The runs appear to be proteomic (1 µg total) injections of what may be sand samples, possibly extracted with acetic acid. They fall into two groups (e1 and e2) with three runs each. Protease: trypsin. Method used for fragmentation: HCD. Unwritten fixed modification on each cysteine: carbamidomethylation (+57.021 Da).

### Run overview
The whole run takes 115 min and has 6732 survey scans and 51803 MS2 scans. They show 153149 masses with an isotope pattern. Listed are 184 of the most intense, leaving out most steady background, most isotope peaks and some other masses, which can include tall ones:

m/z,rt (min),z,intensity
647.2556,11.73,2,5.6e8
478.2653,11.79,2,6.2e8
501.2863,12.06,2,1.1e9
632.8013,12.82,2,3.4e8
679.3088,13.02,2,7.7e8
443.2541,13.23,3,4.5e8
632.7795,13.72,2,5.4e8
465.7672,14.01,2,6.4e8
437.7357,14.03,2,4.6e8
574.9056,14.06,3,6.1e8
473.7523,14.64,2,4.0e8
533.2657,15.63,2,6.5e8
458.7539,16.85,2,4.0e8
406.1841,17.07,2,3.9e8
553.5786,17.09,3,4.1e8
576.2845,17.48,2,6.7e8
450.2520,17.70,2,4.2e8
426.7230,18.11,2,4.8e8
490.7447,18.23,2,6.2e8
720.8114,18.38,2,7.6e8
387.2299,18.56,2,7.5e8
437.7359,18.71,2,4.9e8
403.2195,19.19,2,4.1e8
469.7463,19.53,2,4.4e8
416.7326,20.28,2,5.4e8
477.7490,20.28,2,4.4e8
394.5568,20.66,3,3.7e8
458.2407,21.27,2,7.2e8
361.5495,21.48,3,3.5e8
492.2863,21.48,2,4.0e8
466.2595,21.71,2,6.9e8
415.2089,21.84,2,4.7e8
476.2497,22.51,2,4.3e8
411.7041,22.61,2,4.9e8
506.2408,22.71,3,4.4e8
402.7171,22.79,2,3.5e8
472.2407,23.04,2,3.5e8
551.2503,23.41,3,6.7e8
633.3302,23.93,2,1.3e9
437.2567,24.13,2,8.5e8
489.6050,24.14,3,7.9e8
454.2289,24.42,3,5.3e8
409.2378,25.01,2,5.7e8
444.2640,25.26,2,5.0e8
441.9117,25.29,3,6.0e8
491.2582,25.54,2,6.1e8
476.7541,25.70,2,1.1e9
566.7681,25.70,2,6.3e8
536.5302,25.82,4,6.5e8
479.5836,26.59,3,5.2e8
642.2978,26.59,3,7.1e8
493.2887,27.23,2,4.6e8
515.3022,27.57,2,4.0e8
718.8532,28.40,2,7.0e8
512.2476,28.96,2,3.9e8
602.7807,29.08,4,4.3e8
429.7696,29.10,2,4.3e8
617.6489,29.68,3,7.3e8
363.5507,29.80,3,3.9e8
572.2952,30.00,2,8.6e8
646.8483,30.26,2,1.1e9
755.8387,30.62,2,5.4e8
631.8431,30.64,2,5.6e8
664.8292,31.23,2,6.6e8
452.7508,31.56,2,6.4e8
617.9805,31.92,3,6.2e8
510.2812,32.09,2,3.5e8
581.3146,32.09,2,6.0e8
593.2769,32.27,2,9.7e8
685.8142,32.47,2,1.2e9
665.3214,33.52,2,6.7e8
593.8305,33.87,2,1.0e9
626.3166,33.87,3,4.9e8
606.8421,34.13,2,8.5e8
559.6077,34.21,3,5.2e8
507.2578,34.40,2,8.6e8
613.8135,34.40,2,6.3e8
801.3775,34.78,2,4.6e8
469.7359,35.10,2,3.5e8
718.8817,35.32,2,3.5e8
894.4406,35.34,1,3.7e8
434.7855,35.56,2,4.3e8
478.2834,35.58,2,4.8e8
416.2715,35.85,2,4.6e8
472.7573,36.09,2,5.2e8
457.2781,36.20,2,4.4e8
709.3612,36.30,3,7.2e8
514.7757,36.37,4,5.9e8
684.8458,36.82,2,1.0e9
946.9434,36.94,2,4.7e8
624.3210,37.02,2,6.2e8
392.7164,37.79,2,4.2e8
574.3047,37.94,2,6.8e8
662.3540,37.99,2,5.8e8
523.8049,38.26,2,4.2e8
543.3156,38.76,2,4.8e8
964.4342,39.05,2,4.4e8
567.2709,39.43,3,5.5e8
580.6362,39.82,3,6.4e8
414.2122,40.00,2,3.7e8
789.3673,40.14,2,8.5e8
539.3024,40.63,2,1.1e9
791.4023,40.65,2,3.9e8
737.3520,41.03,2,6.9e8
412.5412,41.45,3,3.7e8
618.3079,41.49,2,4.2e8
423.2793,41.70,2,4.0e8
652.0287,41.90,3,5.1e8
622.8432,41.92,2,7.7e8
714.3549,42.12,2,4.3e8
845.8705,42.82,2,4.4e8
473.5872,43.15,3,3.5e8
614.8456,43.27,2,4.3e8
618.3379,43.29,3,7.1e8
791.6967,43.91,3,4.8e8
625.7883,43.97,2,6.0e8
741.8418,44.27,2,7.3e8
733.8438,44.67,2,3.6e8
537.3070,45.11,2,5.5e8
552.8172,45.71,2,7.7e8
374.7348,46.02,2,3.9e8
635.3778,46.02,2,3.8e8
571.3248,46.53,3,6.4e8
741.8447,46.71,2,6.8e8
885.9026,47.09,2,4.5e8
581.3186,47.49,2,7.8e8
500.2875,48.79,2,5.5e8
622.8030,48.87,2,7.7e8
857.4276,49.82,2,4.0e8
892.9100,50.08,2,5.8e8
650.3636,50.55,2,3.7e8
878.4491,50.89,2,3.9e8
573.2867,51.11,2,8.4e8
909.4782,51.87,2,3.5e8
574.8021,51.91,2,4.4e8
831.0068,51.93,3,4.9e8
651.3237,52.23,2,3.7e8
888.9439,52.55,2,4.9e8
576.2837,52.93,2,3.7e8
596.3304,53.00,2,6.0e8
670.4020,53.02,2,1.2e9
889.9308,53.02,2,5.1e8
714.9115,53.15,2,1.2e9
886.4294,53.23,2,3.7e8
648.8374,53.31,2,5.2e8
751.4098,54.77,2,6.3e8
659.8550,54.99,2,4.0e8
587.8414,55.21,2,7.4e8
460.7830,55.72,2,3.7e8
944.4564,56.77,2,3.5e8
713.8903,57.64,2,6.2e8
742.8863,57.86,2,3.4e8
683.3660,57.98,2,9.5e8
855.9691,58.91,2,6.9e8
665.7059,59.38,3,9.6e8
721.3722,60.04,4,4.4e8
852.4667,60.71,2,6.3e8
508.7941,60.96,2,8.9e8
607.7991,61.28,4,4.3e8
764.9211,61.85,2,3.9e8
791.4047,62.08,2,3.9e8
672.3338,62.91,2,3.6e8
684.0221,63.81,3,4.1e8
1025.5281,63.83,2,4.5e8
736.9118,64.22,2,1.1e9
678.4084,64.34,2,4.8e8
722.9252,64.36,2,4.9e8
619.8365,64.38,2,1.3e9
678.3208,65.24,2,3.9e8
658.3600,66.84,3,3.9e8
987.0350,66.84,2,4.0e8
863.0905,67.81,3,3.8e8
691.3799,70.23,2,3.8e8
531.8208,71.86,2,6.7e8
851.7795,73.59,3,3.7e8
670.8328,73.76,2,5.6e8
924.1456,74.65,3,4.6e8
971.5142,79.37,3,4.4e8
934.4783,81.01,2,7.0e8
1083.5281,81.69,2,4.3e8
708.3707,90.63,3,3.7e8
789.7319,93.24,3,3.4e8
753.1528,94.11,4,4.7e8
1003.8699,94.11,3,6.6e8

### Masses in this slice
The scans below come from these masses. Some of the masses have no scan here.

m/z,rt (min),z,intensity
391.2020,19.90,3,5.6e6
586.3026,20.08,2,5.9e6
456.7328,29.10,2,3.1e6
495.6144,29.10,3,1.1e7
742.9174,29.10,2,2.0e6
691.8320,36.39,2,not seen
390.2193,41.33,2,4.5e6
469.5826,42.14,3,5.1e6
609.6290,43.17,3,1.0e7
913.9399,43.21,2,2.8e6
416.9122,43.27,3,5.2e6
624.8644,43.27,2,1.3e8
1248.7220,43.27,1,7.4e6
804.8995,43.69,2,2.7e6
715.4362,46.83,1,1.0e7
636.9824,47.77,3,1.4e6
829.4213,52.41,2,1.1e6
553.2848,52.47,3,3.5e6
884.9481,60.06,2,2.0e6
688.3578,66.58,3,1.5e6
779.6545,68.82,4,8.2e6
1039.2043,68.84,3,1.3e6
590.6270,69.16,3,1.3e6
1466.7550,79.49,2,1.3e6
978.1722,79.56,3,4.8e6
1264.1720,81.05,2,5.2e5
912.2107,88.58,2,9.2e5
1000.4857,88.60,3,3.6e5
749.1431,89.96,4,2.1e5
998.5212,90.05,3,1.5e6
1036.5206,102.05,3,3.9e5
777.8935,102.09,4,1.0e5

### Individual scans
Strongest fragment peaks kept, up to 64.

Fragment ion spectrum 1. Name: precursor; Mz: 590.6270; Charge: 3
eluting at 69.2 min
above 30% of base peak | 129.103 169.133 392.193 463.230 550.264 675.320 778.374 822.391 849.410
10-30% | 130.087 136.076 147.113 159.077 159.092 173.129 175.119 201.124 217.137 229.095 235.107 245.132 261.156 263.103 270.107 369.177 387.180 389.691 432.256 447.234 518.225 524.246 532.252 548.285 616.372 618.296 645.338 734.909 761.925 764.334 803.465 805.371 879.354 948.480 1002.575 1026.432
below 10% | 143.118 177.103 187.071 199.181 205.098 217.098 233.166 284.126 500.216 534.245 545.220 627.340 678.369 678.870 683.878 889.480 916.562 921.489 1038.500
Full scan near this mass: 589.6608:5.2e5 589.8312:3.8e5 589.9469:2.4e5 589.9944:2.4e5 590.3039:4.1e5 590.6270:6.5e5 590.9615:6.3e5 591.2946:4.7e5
Labelled peaks: 147.11 (y1) | 261.16 (y2) | 447.23 (y3) | 618.30 (y5) | 675.32 (y6) | 822.39 (y7) | 392.19 (b3) | 463.23 (b4) | 550.26 (b5) | 778.37 (b7) | 389.69 (b7^2) | 849.41 (b8) | 948.48 (b9) | 129.10 (y1-18) | 130.09 (y1-17) | 805.37 (y7-17) | 532.25 (b5-18) | 645.34 (b6-18) | 159.08 (int. AS) | 173.13 (int. SL-28) | 177.10 (int. FG-28) | 187.07 (int. DA) | 201.12 (int. SL) | 205.10 (int. FG) | 229.10 (int. GGN) | 159.09 (imm(W))
Best hit: [+26.0157]-DLHASLDAVFGGNWNK
Estimated confidence: 85%

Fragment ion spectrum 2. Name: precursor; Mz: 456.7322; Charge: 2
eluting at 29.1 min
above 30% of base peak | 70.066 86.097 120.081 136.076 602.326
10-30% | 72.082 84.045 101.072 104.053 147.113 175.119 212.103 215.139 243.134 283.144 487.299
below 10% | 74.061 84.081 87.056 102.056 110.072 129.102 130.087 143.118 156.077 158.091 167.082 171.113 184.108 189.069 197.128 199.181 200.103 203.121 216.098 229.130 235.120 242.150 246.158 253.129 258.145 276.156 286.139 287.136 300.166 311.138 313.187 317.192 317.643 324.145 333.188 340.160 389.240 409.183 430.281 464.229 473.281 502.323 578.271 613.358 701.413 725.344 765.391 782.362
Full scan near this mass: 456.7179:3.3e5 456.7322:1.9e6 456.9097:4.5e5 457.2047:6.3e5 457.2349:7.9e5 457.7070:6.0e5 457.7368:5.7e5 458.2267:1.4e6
Labelled peaks: 175.12 (y1) | 246.16 (y2) | 317.19 (y3) | 430.28 (y4) | 487.30 (y5) | 602.33 (y6) | 765.39 (y7) | 311.14 (b2) | 158.09 (y1-17) | 229.13 (y2-17) | 300.17 (y3-17) | 578.27 (b5-18) | 283.14 (a2) | 143.12 (int. GL-28) | 171.11 (int. GL) | 242.15 (int. GLA) | 286.14 (int. DGL) | 313.19 (int. GLAA) | 86.10 (imm(L/I)) | 120.08 (imm(F)) | 136.08 (imm(Y))
Best hit: FYDGLAAR
Estimated confidence: 99%

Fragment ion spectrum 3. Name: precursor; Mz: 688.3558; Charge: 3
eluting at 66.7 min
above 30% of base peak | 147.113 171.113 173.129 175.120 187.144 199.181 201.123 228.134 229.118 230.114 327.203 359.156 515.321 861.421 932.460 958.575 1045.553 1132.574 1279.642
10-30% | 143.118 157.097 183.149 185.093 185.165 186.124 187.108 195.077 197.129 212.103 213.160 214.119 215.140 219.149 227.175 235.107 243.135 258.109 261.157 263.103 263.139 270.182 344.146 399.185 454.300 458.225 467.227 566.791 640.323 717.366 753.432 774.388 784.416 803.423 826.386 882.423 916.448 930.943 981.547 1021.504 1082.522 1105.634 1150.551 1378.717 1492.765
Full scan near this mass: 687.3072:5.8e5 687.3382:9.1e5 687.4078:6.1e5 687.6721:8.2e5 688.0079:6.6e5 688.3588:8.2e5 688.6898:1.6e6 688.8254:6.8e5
Labelled peaks: 175.12 (y1) | 467.23 (y3) | 717.37 (y5) | 774.39 (y6) | 861.42 (y7) | 932.46 (y8) | 1045.55 (y9) | 1132.57 (y10) | 566.79 (y10^2) | 1279.64 (y11) | 640.32 (y11^2) | 1378.72 (y12) | 1492.77 (y13) | 803.42 (y14^2) | 230.11 (b2) | 359.16 (b3) | 458.23 (b4) | 784.42 (b7) | 212.10 (b2-18) | 327.20 (int. VIN)
Best hit: TQEVINVFSLASGHLYER
Estimated confidence: 99%

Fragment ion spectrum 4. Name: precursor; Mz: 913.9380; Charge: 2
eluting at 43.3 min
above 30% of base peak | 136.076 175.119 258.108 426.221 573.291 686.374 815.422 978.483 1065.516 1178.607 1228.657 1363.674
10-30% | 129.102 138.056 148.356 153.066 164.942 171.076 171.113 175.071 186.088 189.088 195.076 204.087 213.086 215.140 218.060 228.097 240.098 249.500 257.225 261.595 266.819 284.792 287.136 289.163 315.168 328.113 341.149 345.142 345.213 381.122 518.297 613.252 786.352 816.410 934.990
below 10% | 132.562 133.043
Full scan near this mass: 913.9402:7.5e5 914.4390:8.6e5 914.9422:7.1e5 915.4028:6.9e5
Labelled peaks: 175.12 (y1) | 289.16 (y2) | 426.22 (y3) | 573.29 (y4) | 686.37 (y5) | 815.42 (y6) | 978.48 (y7) | 1065.52 (y8) | 1178.61 (y9) | 1363.67 (y11) | 175.07 (b2) | 258.11 (b3-18) | 345.14 (b4-18) | 171.08 (int. ST-18) | 186.09 (int. GQ) | 189.09 (int. ST) | 287.14 (int. TGQ) | 136.08 (imm(Y))
Best hit: SSTSTGQLSYELFHNR
Estimated confidence: 99%

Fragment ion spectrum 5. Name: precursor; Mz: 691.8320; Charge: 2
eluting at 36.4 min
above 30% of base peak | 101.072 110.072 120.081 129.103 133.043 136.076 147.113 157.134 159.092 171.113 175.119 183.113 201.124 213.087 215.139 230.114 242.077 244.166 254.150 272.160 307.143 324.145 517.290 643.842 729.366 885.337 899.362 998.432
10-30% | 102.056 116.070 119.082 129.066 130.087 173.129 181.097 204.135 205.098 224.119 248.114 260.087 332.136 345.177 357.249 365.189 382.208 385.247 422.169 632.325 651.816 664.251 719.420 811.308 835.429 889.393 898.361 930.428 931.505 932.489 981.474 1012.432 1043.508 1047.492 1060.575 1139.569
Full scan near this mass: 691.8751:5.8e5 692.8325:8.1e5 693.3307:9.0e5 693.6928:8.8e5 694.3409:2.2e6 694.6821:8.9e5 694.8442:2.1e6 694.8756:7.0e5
Labelled peaks: 147.11 (y1) | 307.14 (y2) | 422.17 (y3) | 885.34 (y7) | 998.43 (y8) | 201.12 (b2) | 272.16 (b3) | 385.25 (b4) | 129.10 (y1-18) | 130.09 (y1-17) | 183.11 (b2-18) | 254.15 (b3-18) | 173.13 (a2) | 244.17 (a3) | 357.25 (a4) | 101.07 (imm(Q)) | 133.04 (imm(C(cam))) | 136.08 (imm(Y))
Best hit: ISAILGQDYDCK
Estimated confidence: 90%

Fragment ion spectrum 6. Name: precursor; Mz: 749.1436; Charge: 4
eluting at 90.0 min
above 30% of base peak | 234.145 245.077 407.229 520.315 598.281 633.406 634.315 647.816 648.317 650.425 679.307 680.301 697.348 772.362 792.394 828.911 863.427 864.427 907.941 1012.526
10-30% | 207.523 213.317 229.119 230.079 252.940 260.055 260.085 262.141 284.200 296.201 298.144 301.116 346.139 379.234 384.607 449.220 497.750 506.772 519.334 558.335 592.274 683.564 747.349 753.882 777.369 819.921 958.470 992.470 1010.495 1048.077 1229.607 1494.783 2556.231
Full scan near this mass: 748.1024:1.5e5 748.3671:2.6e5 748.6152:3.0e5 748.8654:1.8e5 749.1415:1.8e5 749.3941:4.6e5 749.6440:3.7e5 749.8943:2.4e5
Labelled peaks: 234.15 (y2) | 506.77 (y9^2) | 772.36 (y14^2) | 828.91 (y15^2) | 864.43 (y16^2) | 907.94 (y17^2) | 958.47 (y18^2) | 650.43 (b6) | 407.23 (b4-17) | 519.33 (b5-18) | 520.32 (b5-17) | 633.41 (b6-17)
Best hit: QPVVLLLDEATSALDAESEHTVQEAISK
Estimated confidence: 90%

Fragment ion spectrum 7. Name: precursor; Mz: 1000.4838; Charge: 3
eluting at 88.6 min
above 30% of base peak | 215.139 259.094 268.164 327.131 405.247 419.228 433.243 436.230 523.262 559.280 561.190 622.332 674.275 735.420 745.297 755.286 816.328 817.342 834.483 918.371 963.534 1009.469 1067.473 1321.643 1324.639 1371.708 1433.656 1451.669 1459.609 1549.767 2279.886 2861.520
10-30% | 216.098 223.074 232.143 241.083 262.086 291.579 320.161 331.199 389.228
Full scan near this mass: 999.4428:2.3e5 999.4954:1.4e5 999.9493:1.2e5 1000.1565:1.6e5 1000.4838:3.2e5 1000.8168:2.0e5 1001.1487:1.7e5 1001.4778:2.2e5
Labelled peaks: none
Best hit: unassigned

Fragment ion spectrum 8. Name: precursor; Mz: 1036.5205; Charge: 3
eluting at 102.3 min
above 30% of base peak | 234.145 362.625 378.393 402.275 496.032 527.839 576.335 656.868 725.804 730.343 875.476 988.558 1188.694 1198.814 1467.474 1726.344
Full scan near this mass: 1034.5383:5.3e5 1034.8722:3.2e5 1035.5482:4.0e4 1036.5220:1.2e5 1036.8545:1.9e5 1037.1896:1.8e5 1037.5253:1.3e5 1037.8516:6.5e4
Labelled peaks: 234.15 (y2) | 576.34 (y5) | 875.48 (y8) | 988.56 (y9) | 1188.69 (y11) | 730.34 (b6)
Best hit: ELWTAEYQENDAALVDASLLDALQTISK
Estimated confidence: 60%

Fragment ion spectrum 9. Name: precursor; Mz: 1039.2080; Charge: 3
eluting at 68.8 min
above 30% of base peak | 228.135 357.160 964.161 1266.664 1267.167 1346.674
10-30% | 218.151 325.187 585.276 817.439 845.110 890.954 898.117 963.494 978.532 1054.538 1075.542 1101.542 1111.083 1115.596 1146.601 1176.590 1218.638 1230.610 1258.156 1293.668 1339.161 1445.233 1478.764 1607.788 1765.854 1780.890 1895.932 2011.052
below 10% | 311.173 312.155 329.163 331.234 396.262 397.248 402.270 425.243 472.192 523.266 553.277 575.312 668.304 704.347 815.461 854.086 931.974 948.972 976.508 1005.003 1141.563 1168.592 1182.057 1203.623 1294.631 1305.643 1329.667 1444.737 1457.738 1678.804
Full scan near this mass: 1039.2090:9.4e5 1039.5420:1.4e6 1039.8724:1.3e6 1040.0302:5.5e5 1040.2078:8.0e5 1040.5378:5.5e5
Labelled peaks: 218.15 (y2) | 331.23 (y3) | 402.27 (y4) | 815.46 (y8) | 978.53 (y9) | 1115.60 (y10) | 1230.61 (y11) | 1329.67 (y12) | 1457.74 (y13) | 1780.89 (y16) | 890.95 (y16^2) | 1895.93 (y17) | 1005.00 (y18^2) | 1054.54 (y19^2) | 1111.08 (y20^2) | 1168.59 (y21^2) | 1266.66 (y23^2) | 1346.67 (y24^2) | 1444.74 (y26^2) | 963.49 (y26^3) | 228.14 (b2) | 325.19 (b3) | 1258.16 (y23-17^2) | 311.17 (int. NPV) | 312.16 (int. PVD) | 357.16 (int. PVC) | 425.24 (int. PVDL) | 472.19 (int. HYGN) | 553.28 (int. PVCPV) | 668.30 (int. PVCPVD) | 1267.17 (y23^2 M+1) | 1445.23 (y26^2 M+1)
Best hit: INPVCPVDLVIDHSVQVDHYGNLEALAK
Estimated confidence: 99%

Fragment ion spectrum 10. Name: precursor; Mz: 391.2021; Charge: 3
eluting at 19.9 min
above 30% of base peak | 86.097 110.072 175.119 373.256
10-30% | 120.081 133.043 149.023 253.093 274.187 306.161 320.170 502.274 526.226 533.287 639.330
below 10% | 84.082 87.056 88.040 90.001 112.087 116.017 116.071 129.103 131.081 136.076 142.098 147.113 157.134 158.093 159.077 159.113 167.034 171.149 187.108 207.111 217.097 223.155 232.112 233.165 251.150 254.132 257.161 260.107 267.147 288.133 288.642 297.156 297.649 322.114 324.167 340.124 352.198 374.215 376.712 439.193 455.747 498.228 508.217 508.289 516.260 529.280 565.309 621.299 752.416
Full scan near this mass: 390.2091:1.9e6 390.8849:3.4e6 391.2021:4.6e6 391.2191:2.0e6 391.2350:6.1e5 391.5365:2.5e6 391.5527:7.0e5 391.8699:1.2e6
Labelled peaks: 175.12 (y1) | 274.19 (y2) | 373.26 (y3) | 533.29 (y4) | 267.15 (y4^2) | 187.11 (b2) | 324.17 (b3) | 439.19 (b4) | 526.23 (b5) | 158.09 (y1-17) | 257.16 (y2-17) | 516.26 (y4-17) | 508.22 (b5-18) | 621.30 (b6-18) | 159.11 (a2) | 498.23 (a5) | 232.11 (int. CV-28) | 253.09 (int. HD) | 260.11 (int. CV) | 322.11 (int. HDS-18) | 340.12 (int. HDS) | 86.10 (imm(L/I)) | 88.04 (imm(D)) | 110.07 (imm(H)) | 112.09 (imm(R-17)) | 133.04 (imm(C(cam)))
Best hit: SVHDSLCVVR
Estimated confidence: 99%
Further peaks fit a co-eluting peptide: IFSALHQAQR [z=3] - 374.22 (y3) | 502.27 (y4) | 639.33 (y5) | 752.42 (y6)

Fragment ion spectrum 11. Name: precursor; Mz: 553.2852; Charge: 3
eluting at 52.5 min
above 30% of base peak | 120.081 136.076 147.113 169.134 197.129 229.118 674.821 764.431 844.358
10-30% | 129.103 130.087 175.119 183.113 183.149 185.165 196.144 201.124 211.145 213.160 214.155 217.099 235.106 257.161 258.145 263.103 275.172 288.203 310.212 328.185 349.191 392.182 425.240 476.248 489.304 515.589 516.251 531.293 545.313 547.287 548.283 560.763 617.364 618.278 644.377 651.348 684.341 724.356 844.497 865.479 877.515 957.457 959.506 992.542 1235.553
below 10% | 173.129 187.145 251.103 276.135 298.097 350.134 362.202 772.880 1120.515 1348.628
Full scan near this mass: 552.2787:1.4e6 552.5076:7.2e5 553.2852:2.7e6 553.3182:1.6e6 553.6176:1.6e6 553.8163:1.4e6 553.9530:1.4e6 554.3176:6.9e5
Labelled peaks: 147.11 (y1) | 275.17 (y2) | 362.20 (y3) | 476.25 (y4) | 547.29 (y5) | 684.34 (y6) | 957.46 (y8) | 1120.52 (y9) | 560.76 (y9^2) | 1235.55 (y10) | 618.28 (y10^2) | 1348.63 (y11) | 674.82 (y11^2) | 724.36 (y12^2) | 772.88 (y13^2) | 515.59 (y13^3) | 211.15 (b2) | 310.21 (b3) | 129.10 (y1-18) | 130.09 (y1-17) | 257.16 (y2-18) | 258.15 (y2-17) | 183.15 (a2) | 328.19 (int. VLD) | 392.18 (int. LDY) | 425.24 (int. PVLD) | 136.08 (imm(Y))
Best hit: IPVLDYICHANSQK
Estimated confidence: 99%

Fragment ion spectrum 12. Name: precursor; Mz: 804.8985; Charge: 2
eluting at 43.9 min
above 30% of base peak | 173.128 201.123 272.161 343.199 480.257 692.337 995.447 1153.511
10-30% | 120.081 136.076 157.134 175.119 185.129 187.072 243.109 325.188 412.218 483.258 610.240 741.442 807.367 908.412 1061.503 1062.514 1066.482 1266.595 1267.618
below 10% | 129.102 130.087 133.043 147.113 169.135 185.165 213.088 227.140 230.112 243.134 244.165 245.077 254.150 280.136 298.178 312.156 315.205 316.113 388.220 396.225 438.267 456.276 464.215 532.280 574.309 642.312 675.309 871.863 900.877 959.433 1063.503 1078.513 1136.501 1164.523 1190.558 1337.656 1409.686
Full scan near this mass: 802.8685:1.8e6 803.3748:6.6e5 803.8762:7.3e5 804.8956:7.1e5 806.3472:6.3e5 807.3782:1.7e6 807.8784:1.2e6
Labelled peaks: 175.12 (y1) | 480.26 (y4) | 692.34 (y6) | 807.37 (y7) | 908.41 (y8) | 995.45 (y9) | 1066.48 (y10) | 1153.51 (y11) | 1266.60 (y12) | 201.12 (b2) | 272.16 (b3) | 343.20 (b4) | 675.31 (y6-17) | 254.15 (b3-18) | 325.19 (b4-18) | 438.27 (b5-18) | 173.13 (a2) | 244.17 (a3) | 315.21 (a4) | 157.13 (int. IA-28) | 185.13 (int. IA) | 213.09 (int. DP) | 120.08 (imm(F))
Best hit: SIAAISASTDPDSFAR
Estimated confidence: 99%

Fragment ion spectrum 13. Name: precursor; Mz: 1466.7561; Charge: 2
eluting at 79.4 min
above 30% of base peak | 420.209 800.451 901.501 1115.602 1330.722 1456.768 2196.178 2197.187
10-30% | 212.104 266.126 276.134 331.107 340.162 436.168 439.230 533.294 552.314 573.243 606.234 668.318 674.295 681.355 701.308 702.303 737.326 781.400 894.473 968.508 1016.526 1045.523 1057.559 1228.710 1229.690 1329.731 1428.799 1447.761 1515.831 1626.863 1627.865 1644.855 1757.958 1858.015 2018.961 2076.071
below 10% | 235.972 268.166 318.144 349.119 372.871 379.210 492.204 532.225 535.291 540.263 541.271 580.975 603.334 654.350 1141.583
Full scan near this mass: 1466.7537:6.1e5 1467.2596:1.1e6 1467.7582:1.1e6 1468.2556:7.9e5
Labelled peaks: 420.21 (y4) | 533.29 (y5) | 800.45 (y8) | 901.50 (y9) | 1016.53 (y10) | 1115.60 (y11) | 1329.73 (y13) | 1428.80 (y14) | 1515.83 (y15) | 1757.96 (y17) | 2196.18 (y21) | 276.13 (b2) | 436.17 (b3) | 737.33 (b6) | 1626.86 (y16-18) | 606.23 (b5-18) | 212.10 (int. PN) | 268.17 (int. PGI) | 331.11 (int. CST-18) | 340.16 (int. PNQ) | 349.12 (int. CST) | 439.23 (int. PNQV) | 552.31 (int. PNQVL) | 681.36 (int. PNQVLE) | 1627.87 (y16-18 M+1) | 2197.19 (y21 M+1)
Best hit: FQCSTLPNQVLESVTIVDTPGILSGEK
Estimated confidence: 99%

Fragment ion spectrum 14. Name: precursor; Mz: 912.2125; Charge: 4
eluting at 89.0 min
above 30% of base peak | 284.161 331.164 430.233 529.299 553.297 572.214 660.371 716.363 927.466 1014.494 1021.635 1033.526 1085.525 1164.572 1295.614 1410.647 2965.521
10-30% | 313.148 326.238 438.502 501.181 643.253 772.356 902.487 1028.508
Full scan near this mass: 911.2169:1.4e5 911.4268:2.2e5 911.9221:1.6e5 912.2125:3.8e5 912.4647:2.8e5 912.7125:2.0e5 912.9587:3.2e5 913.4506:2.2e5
Labelled peaks: 553.30 (y5) | 716.36 (y6) | 927.47 (y8) | 1014.49 (y9) | 1085.53 (y10) | 331.16 (b4) | 430.23 (b5) | 529.30 (b6) | 1295.61 (y12-17) | 313.15 (b4-18)
Best hit: SSGVVVSTVAFDQDGDEALLAGLTNIASPNYAFTSK picked at isotope +1
Estimated confidence: 55%

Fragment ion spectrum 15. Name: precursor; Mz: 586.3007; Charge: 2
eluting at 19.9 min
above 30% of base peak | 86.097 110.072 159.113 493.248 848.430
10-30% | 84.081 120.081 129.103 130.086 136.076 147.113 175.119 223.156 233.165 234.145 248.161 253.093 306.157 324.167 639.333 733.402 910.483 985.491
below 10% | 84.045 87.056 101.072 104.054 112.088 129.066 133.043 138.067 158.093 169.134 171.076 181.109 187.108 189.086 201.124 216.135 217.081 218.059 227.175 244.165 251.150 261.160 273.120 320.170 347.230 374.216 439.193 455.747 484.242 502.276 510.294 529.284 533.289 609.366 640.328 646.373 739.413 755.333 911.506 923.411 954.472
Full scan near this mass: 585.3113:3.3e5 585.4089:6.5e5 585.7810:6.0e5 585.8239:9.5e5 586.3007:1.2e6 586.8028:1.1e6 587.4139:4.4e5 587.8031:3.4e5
Same neutral mass as scan 10, in a different charge state and at about the same time. Shared peaks include scan 10's b2, b3, b4, y1 and y4.
Labelled peaks: 175.12 (y1) | 533.29 (y4) | 646.37 (y5) | 733.40 (y6) | 848.43 (y7) | 985.49 (y8) | 493.25 (y8^2) | 187.11 (b2) | 324.17 (b3) | 439.19 (b4) | 158.09 (y1-17) | 484.24 (y8-18^2) | 306.16 (b3-18) | 159.11 (a2) | 201.12 (int. SL) | 253.09 (int. HD) | 86.10 (imm(L/I)) | 110.07 (imm(H)) | 112.09 (imm(R-17)) | 133.04 (imm(C(cam)))
Best hit: SVHDSLCVVR
Estimated confidence: 99%
Further peaks fit a co-eluting peptide: TDGCQVYLSK [z=2] - 147.11 (y1) | 217.08 (b2) | 234.15 (y2) | 347.23 (y3) | 510.29 (y4) | 609.37 (y5) | 954.47 (y8)

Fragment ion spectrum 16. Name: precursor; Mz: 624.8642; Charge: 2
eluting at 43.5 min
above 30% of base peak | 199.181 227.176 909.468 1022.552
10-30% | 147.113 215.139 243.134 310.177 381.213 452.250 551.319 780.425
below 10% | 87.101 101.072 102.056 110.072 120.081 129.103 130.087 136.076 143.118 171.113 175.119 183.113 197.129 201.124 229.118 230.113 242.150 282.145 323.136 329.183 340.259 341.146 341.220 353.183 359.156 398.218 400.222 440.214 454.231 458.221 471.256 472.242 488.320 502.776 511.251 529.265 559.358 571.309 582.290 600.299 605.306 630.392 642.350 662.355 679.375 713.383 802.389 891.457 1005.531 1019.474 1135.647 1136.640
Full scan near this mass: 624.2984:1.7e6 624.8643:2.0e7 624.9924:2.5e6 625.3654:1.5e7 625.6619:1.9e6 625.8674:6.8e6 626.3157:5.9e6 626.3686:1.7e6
Labelled peaks: 147.11 (y1) | 310.18 (y2) | 381.21 (y3) | 452.25 (y4) | 551.32 (y5) | 679.38 (y6) | 780.43 (y7) | 909.47 (y8) | 1022.55 (y9) | 227.18 (b2) | 340.26 (b3) | 129.10 (y1-18) | 130.09 (y1-17) | 662.36 (y6-17) | 891.46 (y8-18) | 1005.53 (y9-17) | 502.78 (y9-18^2) | 199.18 (a2) | 143.12 (int. VA-28) | 171.11 (int. VA) | 215.14 (int. IE-28) | 230.11 (int. TQ) | 242.15 (int. VAA) | 243.13 (int. IE) | 329.18 (int. TQV) | 341.15 (int. ETQ-18) | 359.16 (int. ETQ) | 400.22 (int. TQVA) | 458.22 (int. ETQV) | 472.24 (int. IETQ) | 101.07 (imm(Q)) | 102.06 (imm(E)) | 136.08 (imm(Y))
Best hit: LLIETQVAAYK
Estimated confidence: 99%

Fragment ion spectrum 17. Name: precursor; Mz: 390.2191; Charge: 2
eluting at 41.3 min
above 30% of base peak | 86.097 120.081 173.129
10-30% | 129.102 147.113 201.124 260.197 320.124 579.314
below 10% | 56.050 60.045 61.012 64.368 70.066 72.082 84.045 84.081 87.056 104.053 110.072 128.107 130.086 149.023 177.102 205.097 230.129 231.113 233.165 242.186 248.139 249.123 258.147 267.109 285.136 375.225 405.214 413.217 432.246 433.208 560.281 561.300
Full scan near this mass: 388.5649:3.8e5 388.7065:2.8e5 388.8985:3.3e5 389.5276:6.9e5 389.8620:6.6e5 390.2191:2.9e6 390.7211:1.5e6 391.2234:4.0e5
Labelled peaks: 147.11 (y1) | 260.20 (y2) | 375.23 (y3) | 432.25 (y4) | 579.31 (y5) | 201.12 (b2) | 405.21 (b4) | 129.10 (y1-18) | 130.09 (y1-17) | 242.19 (y2-18) | 561.30 (y5-18) | 60.05 (a1) | 173.13 (a2) | 177.10 (int. FG-28) | 205.10 (int. FG) | 320.12 (int. FGD) | 433.21 (int. LFGD) | 84.08 (imm(K-17)) | 86.10 (imm(L/I)) | 120.08 (imm(F))
Best hit: SLFGDLK
Estimated confidence: 98%

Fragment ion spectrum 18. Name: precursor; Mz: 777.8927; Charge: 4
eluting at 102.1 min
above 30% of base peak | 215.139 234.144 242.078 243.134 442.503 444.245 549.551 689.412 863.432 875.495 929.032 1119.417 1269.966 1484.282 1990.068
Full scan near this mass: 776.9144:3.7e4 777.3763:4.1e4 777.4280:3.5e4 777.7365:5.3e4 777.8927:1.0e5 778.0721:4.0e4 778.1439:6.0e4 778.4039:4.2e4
Labelled peaks: 234.14 (y2) | 689.41 (y6) | 875.50 (y8) | 243.13 (b2) | 215.14 (a2)
Best hit: ELWTAEYQENDAALVDASLLDALQTISK picked at isotope +1
Estimated confidence: 55%

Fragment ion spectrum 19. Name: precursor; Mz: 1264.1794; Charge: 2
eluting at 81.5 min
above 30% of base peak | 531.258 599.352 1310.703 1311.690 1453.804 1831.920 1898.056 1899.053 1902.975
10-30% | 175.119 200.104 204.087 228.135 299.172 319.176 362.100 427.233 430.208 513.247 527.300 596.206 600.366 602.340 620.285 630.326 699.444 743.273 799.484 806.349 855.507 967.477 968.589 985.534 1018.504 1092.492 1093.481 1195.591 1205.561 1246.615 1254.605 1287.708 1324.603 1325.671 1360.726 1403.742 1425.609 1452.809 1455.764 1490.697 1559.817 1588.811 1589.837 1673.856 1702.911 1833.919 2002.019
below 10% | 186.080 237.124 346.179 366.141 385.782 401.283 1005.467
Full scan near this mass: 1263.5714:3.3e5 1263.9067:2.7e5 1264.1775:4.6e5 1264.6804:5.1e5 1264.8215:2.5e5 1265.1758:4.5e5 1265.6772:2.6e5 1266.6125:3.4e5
Labelled peaks: 175.12 (y1) | 401.28 (y3) | 855.51 (y8) | 968.59 (y9) | 1287.71 (y12) | 1898.06 (y18) | 346.18 (b3) | 531.26 (b5) | 630.33 (b6) | 513.25 (b5-18) | 1899.05 (y18 M+1)
Best hit: TPFGQVPVLSVDGFDIPQSAAIIR
Estimated confidence: 90%

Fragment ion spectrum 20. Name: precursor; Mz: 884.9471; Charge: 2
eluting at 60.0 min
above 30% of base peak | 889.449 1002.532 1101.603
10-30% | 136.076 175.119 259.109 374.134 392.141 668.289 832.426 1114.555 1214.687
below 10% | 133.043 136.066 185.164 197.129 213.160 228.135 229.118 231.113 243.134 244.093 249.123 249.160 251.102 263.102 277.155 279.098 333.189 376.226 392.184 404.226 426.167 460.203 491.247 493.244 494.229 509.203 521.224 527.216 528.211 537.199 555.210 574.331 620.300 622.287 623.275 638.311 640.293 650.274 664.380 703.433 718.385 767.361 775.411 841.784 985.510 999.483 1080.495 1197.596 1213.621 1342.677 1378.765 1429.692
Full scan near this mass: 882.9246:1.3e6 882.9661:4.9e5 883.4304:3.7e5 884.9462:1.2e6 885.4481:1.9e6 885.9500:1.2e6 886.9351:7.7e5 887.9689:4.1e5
Labelled peaks: 175.12 (y1) | 333.19 (y3) | 404.23 (y4) | 574.33 (y6) | 718.39 (y8) | 775.41 (y9) | 832.43 (y10) | 889.45 (y11) | 1002.53 (y12) | 1101.60 (y13) | 1214.69 (y14) | 555.21 (b4) | 668.29 (b5) | 767.36 (b6) | 985.51 (y12-17) | 259.11 (b2-18) | 374.13 (b3-18) | 537.20 (b4-18) | 249.12 (a2) | 527.22 (a4) | 185.16 (int. LV-28) | 213.16 (int. LV) | 228.14 (int. IGG) | 249.16 (int. YL-28) | 251.10 (int. DY-28) | 263.10 (int. FD) | 277.16 (int. YL) | 279.10 (int. DY) | 376.23 (int. YLV) | 392.18 (int. DYL) | 426.17 (int. FDY) | 491.25 (int. DYLV) | 136.08 (imm(Y))
Best hit: EFDYLVIGGGSGGIASAR
Estimated confidence: 99%

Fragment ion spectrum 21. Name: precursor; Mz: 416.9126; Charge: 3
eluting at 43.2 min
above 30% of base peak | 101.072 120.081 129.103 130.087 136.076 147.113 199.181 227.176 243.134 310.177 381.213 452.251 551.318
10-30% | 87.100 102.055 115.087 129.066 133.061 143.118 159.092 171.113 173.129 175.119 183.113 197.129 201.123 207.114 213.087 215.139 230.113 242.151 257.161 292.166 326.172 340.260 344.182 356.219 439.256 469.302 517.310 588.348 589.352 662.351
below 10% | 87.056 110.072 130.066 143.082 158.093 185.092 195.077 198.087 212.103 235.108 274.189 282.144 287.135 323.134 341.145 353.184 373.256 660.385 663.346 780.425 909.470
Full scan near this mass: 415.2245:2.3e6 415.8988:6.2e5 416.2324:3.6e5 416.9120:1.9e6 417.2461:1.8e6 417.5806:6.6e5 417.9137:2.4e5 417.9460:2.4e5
Same neutral mass as scan 16, in a different charge state and at about the same time. Recurring here: that scan's b3, y1, y2, y3, y4, y5, y7 and y8.
Labelled peaks: 147.11 (y1) | 310.18 (y2) | 381.21 (y3) | 452.25 (y4) | 551.32 (y5) | 780.43 (y7) | 909.47 (y8) | 227.18 (b2) | 340.26 (b3) | 469.30 (b4) | 129.10 (y1-18) | 130.09 (y1-17) | 292.17 (y2-18) | 662.35 (y6-17) | 199.18 (a2) | 115.09 (int. AA-28) | 143.08 (int. AA) | 143.12 (int. VA-28) | 171.11 (int. VA) | 207.11 (int. AY-28) | 212.10 (int. TQ-18) | 215.14 (int. IE-28) | 230.11 (int. TQ) | 235.11 (int. AY) | 242.15 (int. VAA) | 243.13 (int. IE) | 326.17 (int. IET-18) | 344.18 (int. IET) | 356.22 (int. LIE) | 101.07 (imm(Q)) | 102.06 (imm(E)) | 136.08 (imm(Y))
Best hit: LLIETQVAAYK
Estimated confidence: 99%
Further peaks fit a co-eluting peptide: QSAWLAAGSVVR [z=3] - 175.12 (y1) | 274.19 (y2) | 287.14 (b3) | 373.26 (y3) | 517.31 (y5) | 588.35 (y6)

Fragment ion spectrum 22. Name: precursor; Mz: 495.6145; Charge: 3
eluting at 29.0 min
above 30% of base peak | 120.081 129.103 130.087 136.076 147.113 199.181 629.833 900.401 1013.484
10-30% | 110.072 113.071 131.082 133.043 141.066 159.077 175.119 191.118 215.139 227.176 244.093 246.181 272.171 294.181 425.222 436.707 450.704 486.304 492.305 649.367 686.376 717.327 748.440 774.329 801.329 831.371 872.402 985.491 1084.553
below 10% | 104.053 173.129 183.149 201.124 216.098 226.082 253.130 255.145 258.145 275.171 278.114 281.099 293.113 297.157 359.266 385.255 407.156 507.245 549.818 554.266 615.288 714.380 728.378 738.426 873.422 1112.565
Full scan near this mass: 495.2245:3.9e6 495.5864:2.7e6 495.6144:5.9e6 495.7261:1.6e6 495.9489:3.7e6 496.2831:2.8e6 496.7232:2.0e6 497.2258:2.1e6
Labelled peaks: 147.11 (y1) | 246.18 (y2) | 359.27 (y3) | 492.31 (y10^2) | 549.82 (y11^2) | 629.83 (y12^2) | 686.38 (y13^2) | 227.18 (b2) | 129.10 (y1-18) | 130.09 (y1-17) | 199.18 (a2) | 216.10 (int. ASG) | 133.04 (imm(C(cam)))
Best hit: LICDGRPASGVLVK
Estimated confidence: 99%

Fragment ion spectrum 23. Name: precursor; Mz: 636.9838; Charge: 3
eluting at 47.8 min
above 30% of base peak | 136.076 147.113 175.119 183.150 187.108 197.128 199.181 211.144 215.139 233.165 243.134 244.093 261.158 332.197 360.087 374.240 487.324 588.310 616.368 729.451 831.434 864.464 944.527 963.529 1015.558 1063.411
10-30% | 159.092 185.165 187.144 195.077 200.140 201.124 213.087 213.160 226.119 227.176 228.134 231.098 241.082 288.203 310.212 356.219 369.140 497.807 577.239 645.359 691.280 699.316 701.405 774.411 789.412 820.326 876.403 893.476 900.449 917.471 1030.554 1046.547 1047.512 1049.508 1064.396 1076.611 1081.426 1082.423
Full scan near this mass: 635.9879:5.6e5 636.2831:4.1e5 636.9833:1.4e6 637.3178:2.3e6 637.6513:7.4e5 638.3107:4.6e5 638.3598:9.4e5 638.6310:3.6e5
Labelled peaks: 147.11 (y1) | 261.16 (y2) | 374.24 (y3) | 487.32 (y4) | 616.37 (y5) | 729.45 (y6) | 1081.43 (b9) | 241.08 (b2-18) | 369.14 (b3-18) | 577.24 (b5-18) | 691.28 (b6-18) | 820.33 (b7-18) | 1063.41 (b9-18) | 1064.40 (b9-17) | 231.10 (a2) | 356.22 (int. LEL) | 1082.42 (b9 M+1)
Best hit: EEQAHNEQDVLELINK
Estimated confidence: 90%

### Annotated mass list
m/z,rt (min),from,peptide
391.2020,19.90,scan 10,SVHDSLCVVR
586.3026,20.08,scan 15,SVHDSLCVVR
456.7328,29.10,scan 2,FYDGLAAR
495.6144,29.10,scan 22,LICDGRPASGVLVK
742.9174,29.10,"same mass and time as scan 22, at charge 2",LICDGRPASGVLVK
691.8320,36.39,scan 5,ISAILGQDYDCK
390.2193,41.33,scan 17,SLFGDLK
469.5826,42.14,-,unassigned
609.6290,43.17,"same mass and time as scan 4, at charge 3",SSTSTGQLSYELFHNR
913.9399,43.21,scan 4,SSTSTGQLSYELFHNR
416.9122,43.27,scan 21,LLIETQVAAYK
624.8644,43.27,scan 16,LLIETQVAAYK
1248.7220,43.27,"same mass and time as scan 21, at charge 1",LLIETQVAAYK
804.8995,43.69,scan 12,SIAAISASTDPDSFAR
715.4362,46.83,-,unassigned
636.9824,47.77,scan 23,EEQAHNEQDVLELINK
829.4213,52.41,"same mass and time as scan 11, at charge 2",IPVLDYICHANSQK
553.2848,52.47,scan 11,IPVLDYICHANSQK
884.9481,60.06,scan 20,EFDYLVIGGGSGGIASAR
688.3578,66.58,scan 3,TQEVINVFSLASGHLYER
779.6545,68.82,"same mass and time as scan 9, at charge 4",INPVCPVDLVIDHSVQVDHYGNLEALAK
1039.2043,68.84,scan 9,INPVCPVDLVIDHSVQVDHYGNLEALAK
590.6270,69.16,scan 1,[+26.0157]-DLHASLDAVFGGNWNK
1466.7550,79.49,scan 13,FQCSTLPNQVLESVTIVDTPGILSGEK
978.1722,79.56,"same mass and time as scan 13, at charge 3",FQCSTLPNQVLESVTIVDTPGILSGEK
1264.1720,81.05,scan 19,TPFGQVPVLSVDGFDIPQSAAIIR
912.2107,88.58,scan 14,SSGVVVSTVAFDQDGDEALLAGLTNIASPNYAFTSK picked at isotope +1 (uncertain)
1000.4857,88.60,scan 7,unassigned
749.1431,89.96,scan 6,QPVVLLLDEATSALDAESEHTVQEAISK
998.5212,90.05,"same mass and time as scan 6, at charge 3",QPVVLLLDEATSALDAESEHTVQEAISK
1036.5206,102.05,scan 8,ELWTAEYQENDAALVDASLLDALQTISK (uncertain)
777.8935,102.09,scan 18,ELWTAEYQENDAALVDASLLDALQTISK picked at isotope +1 (uncertain)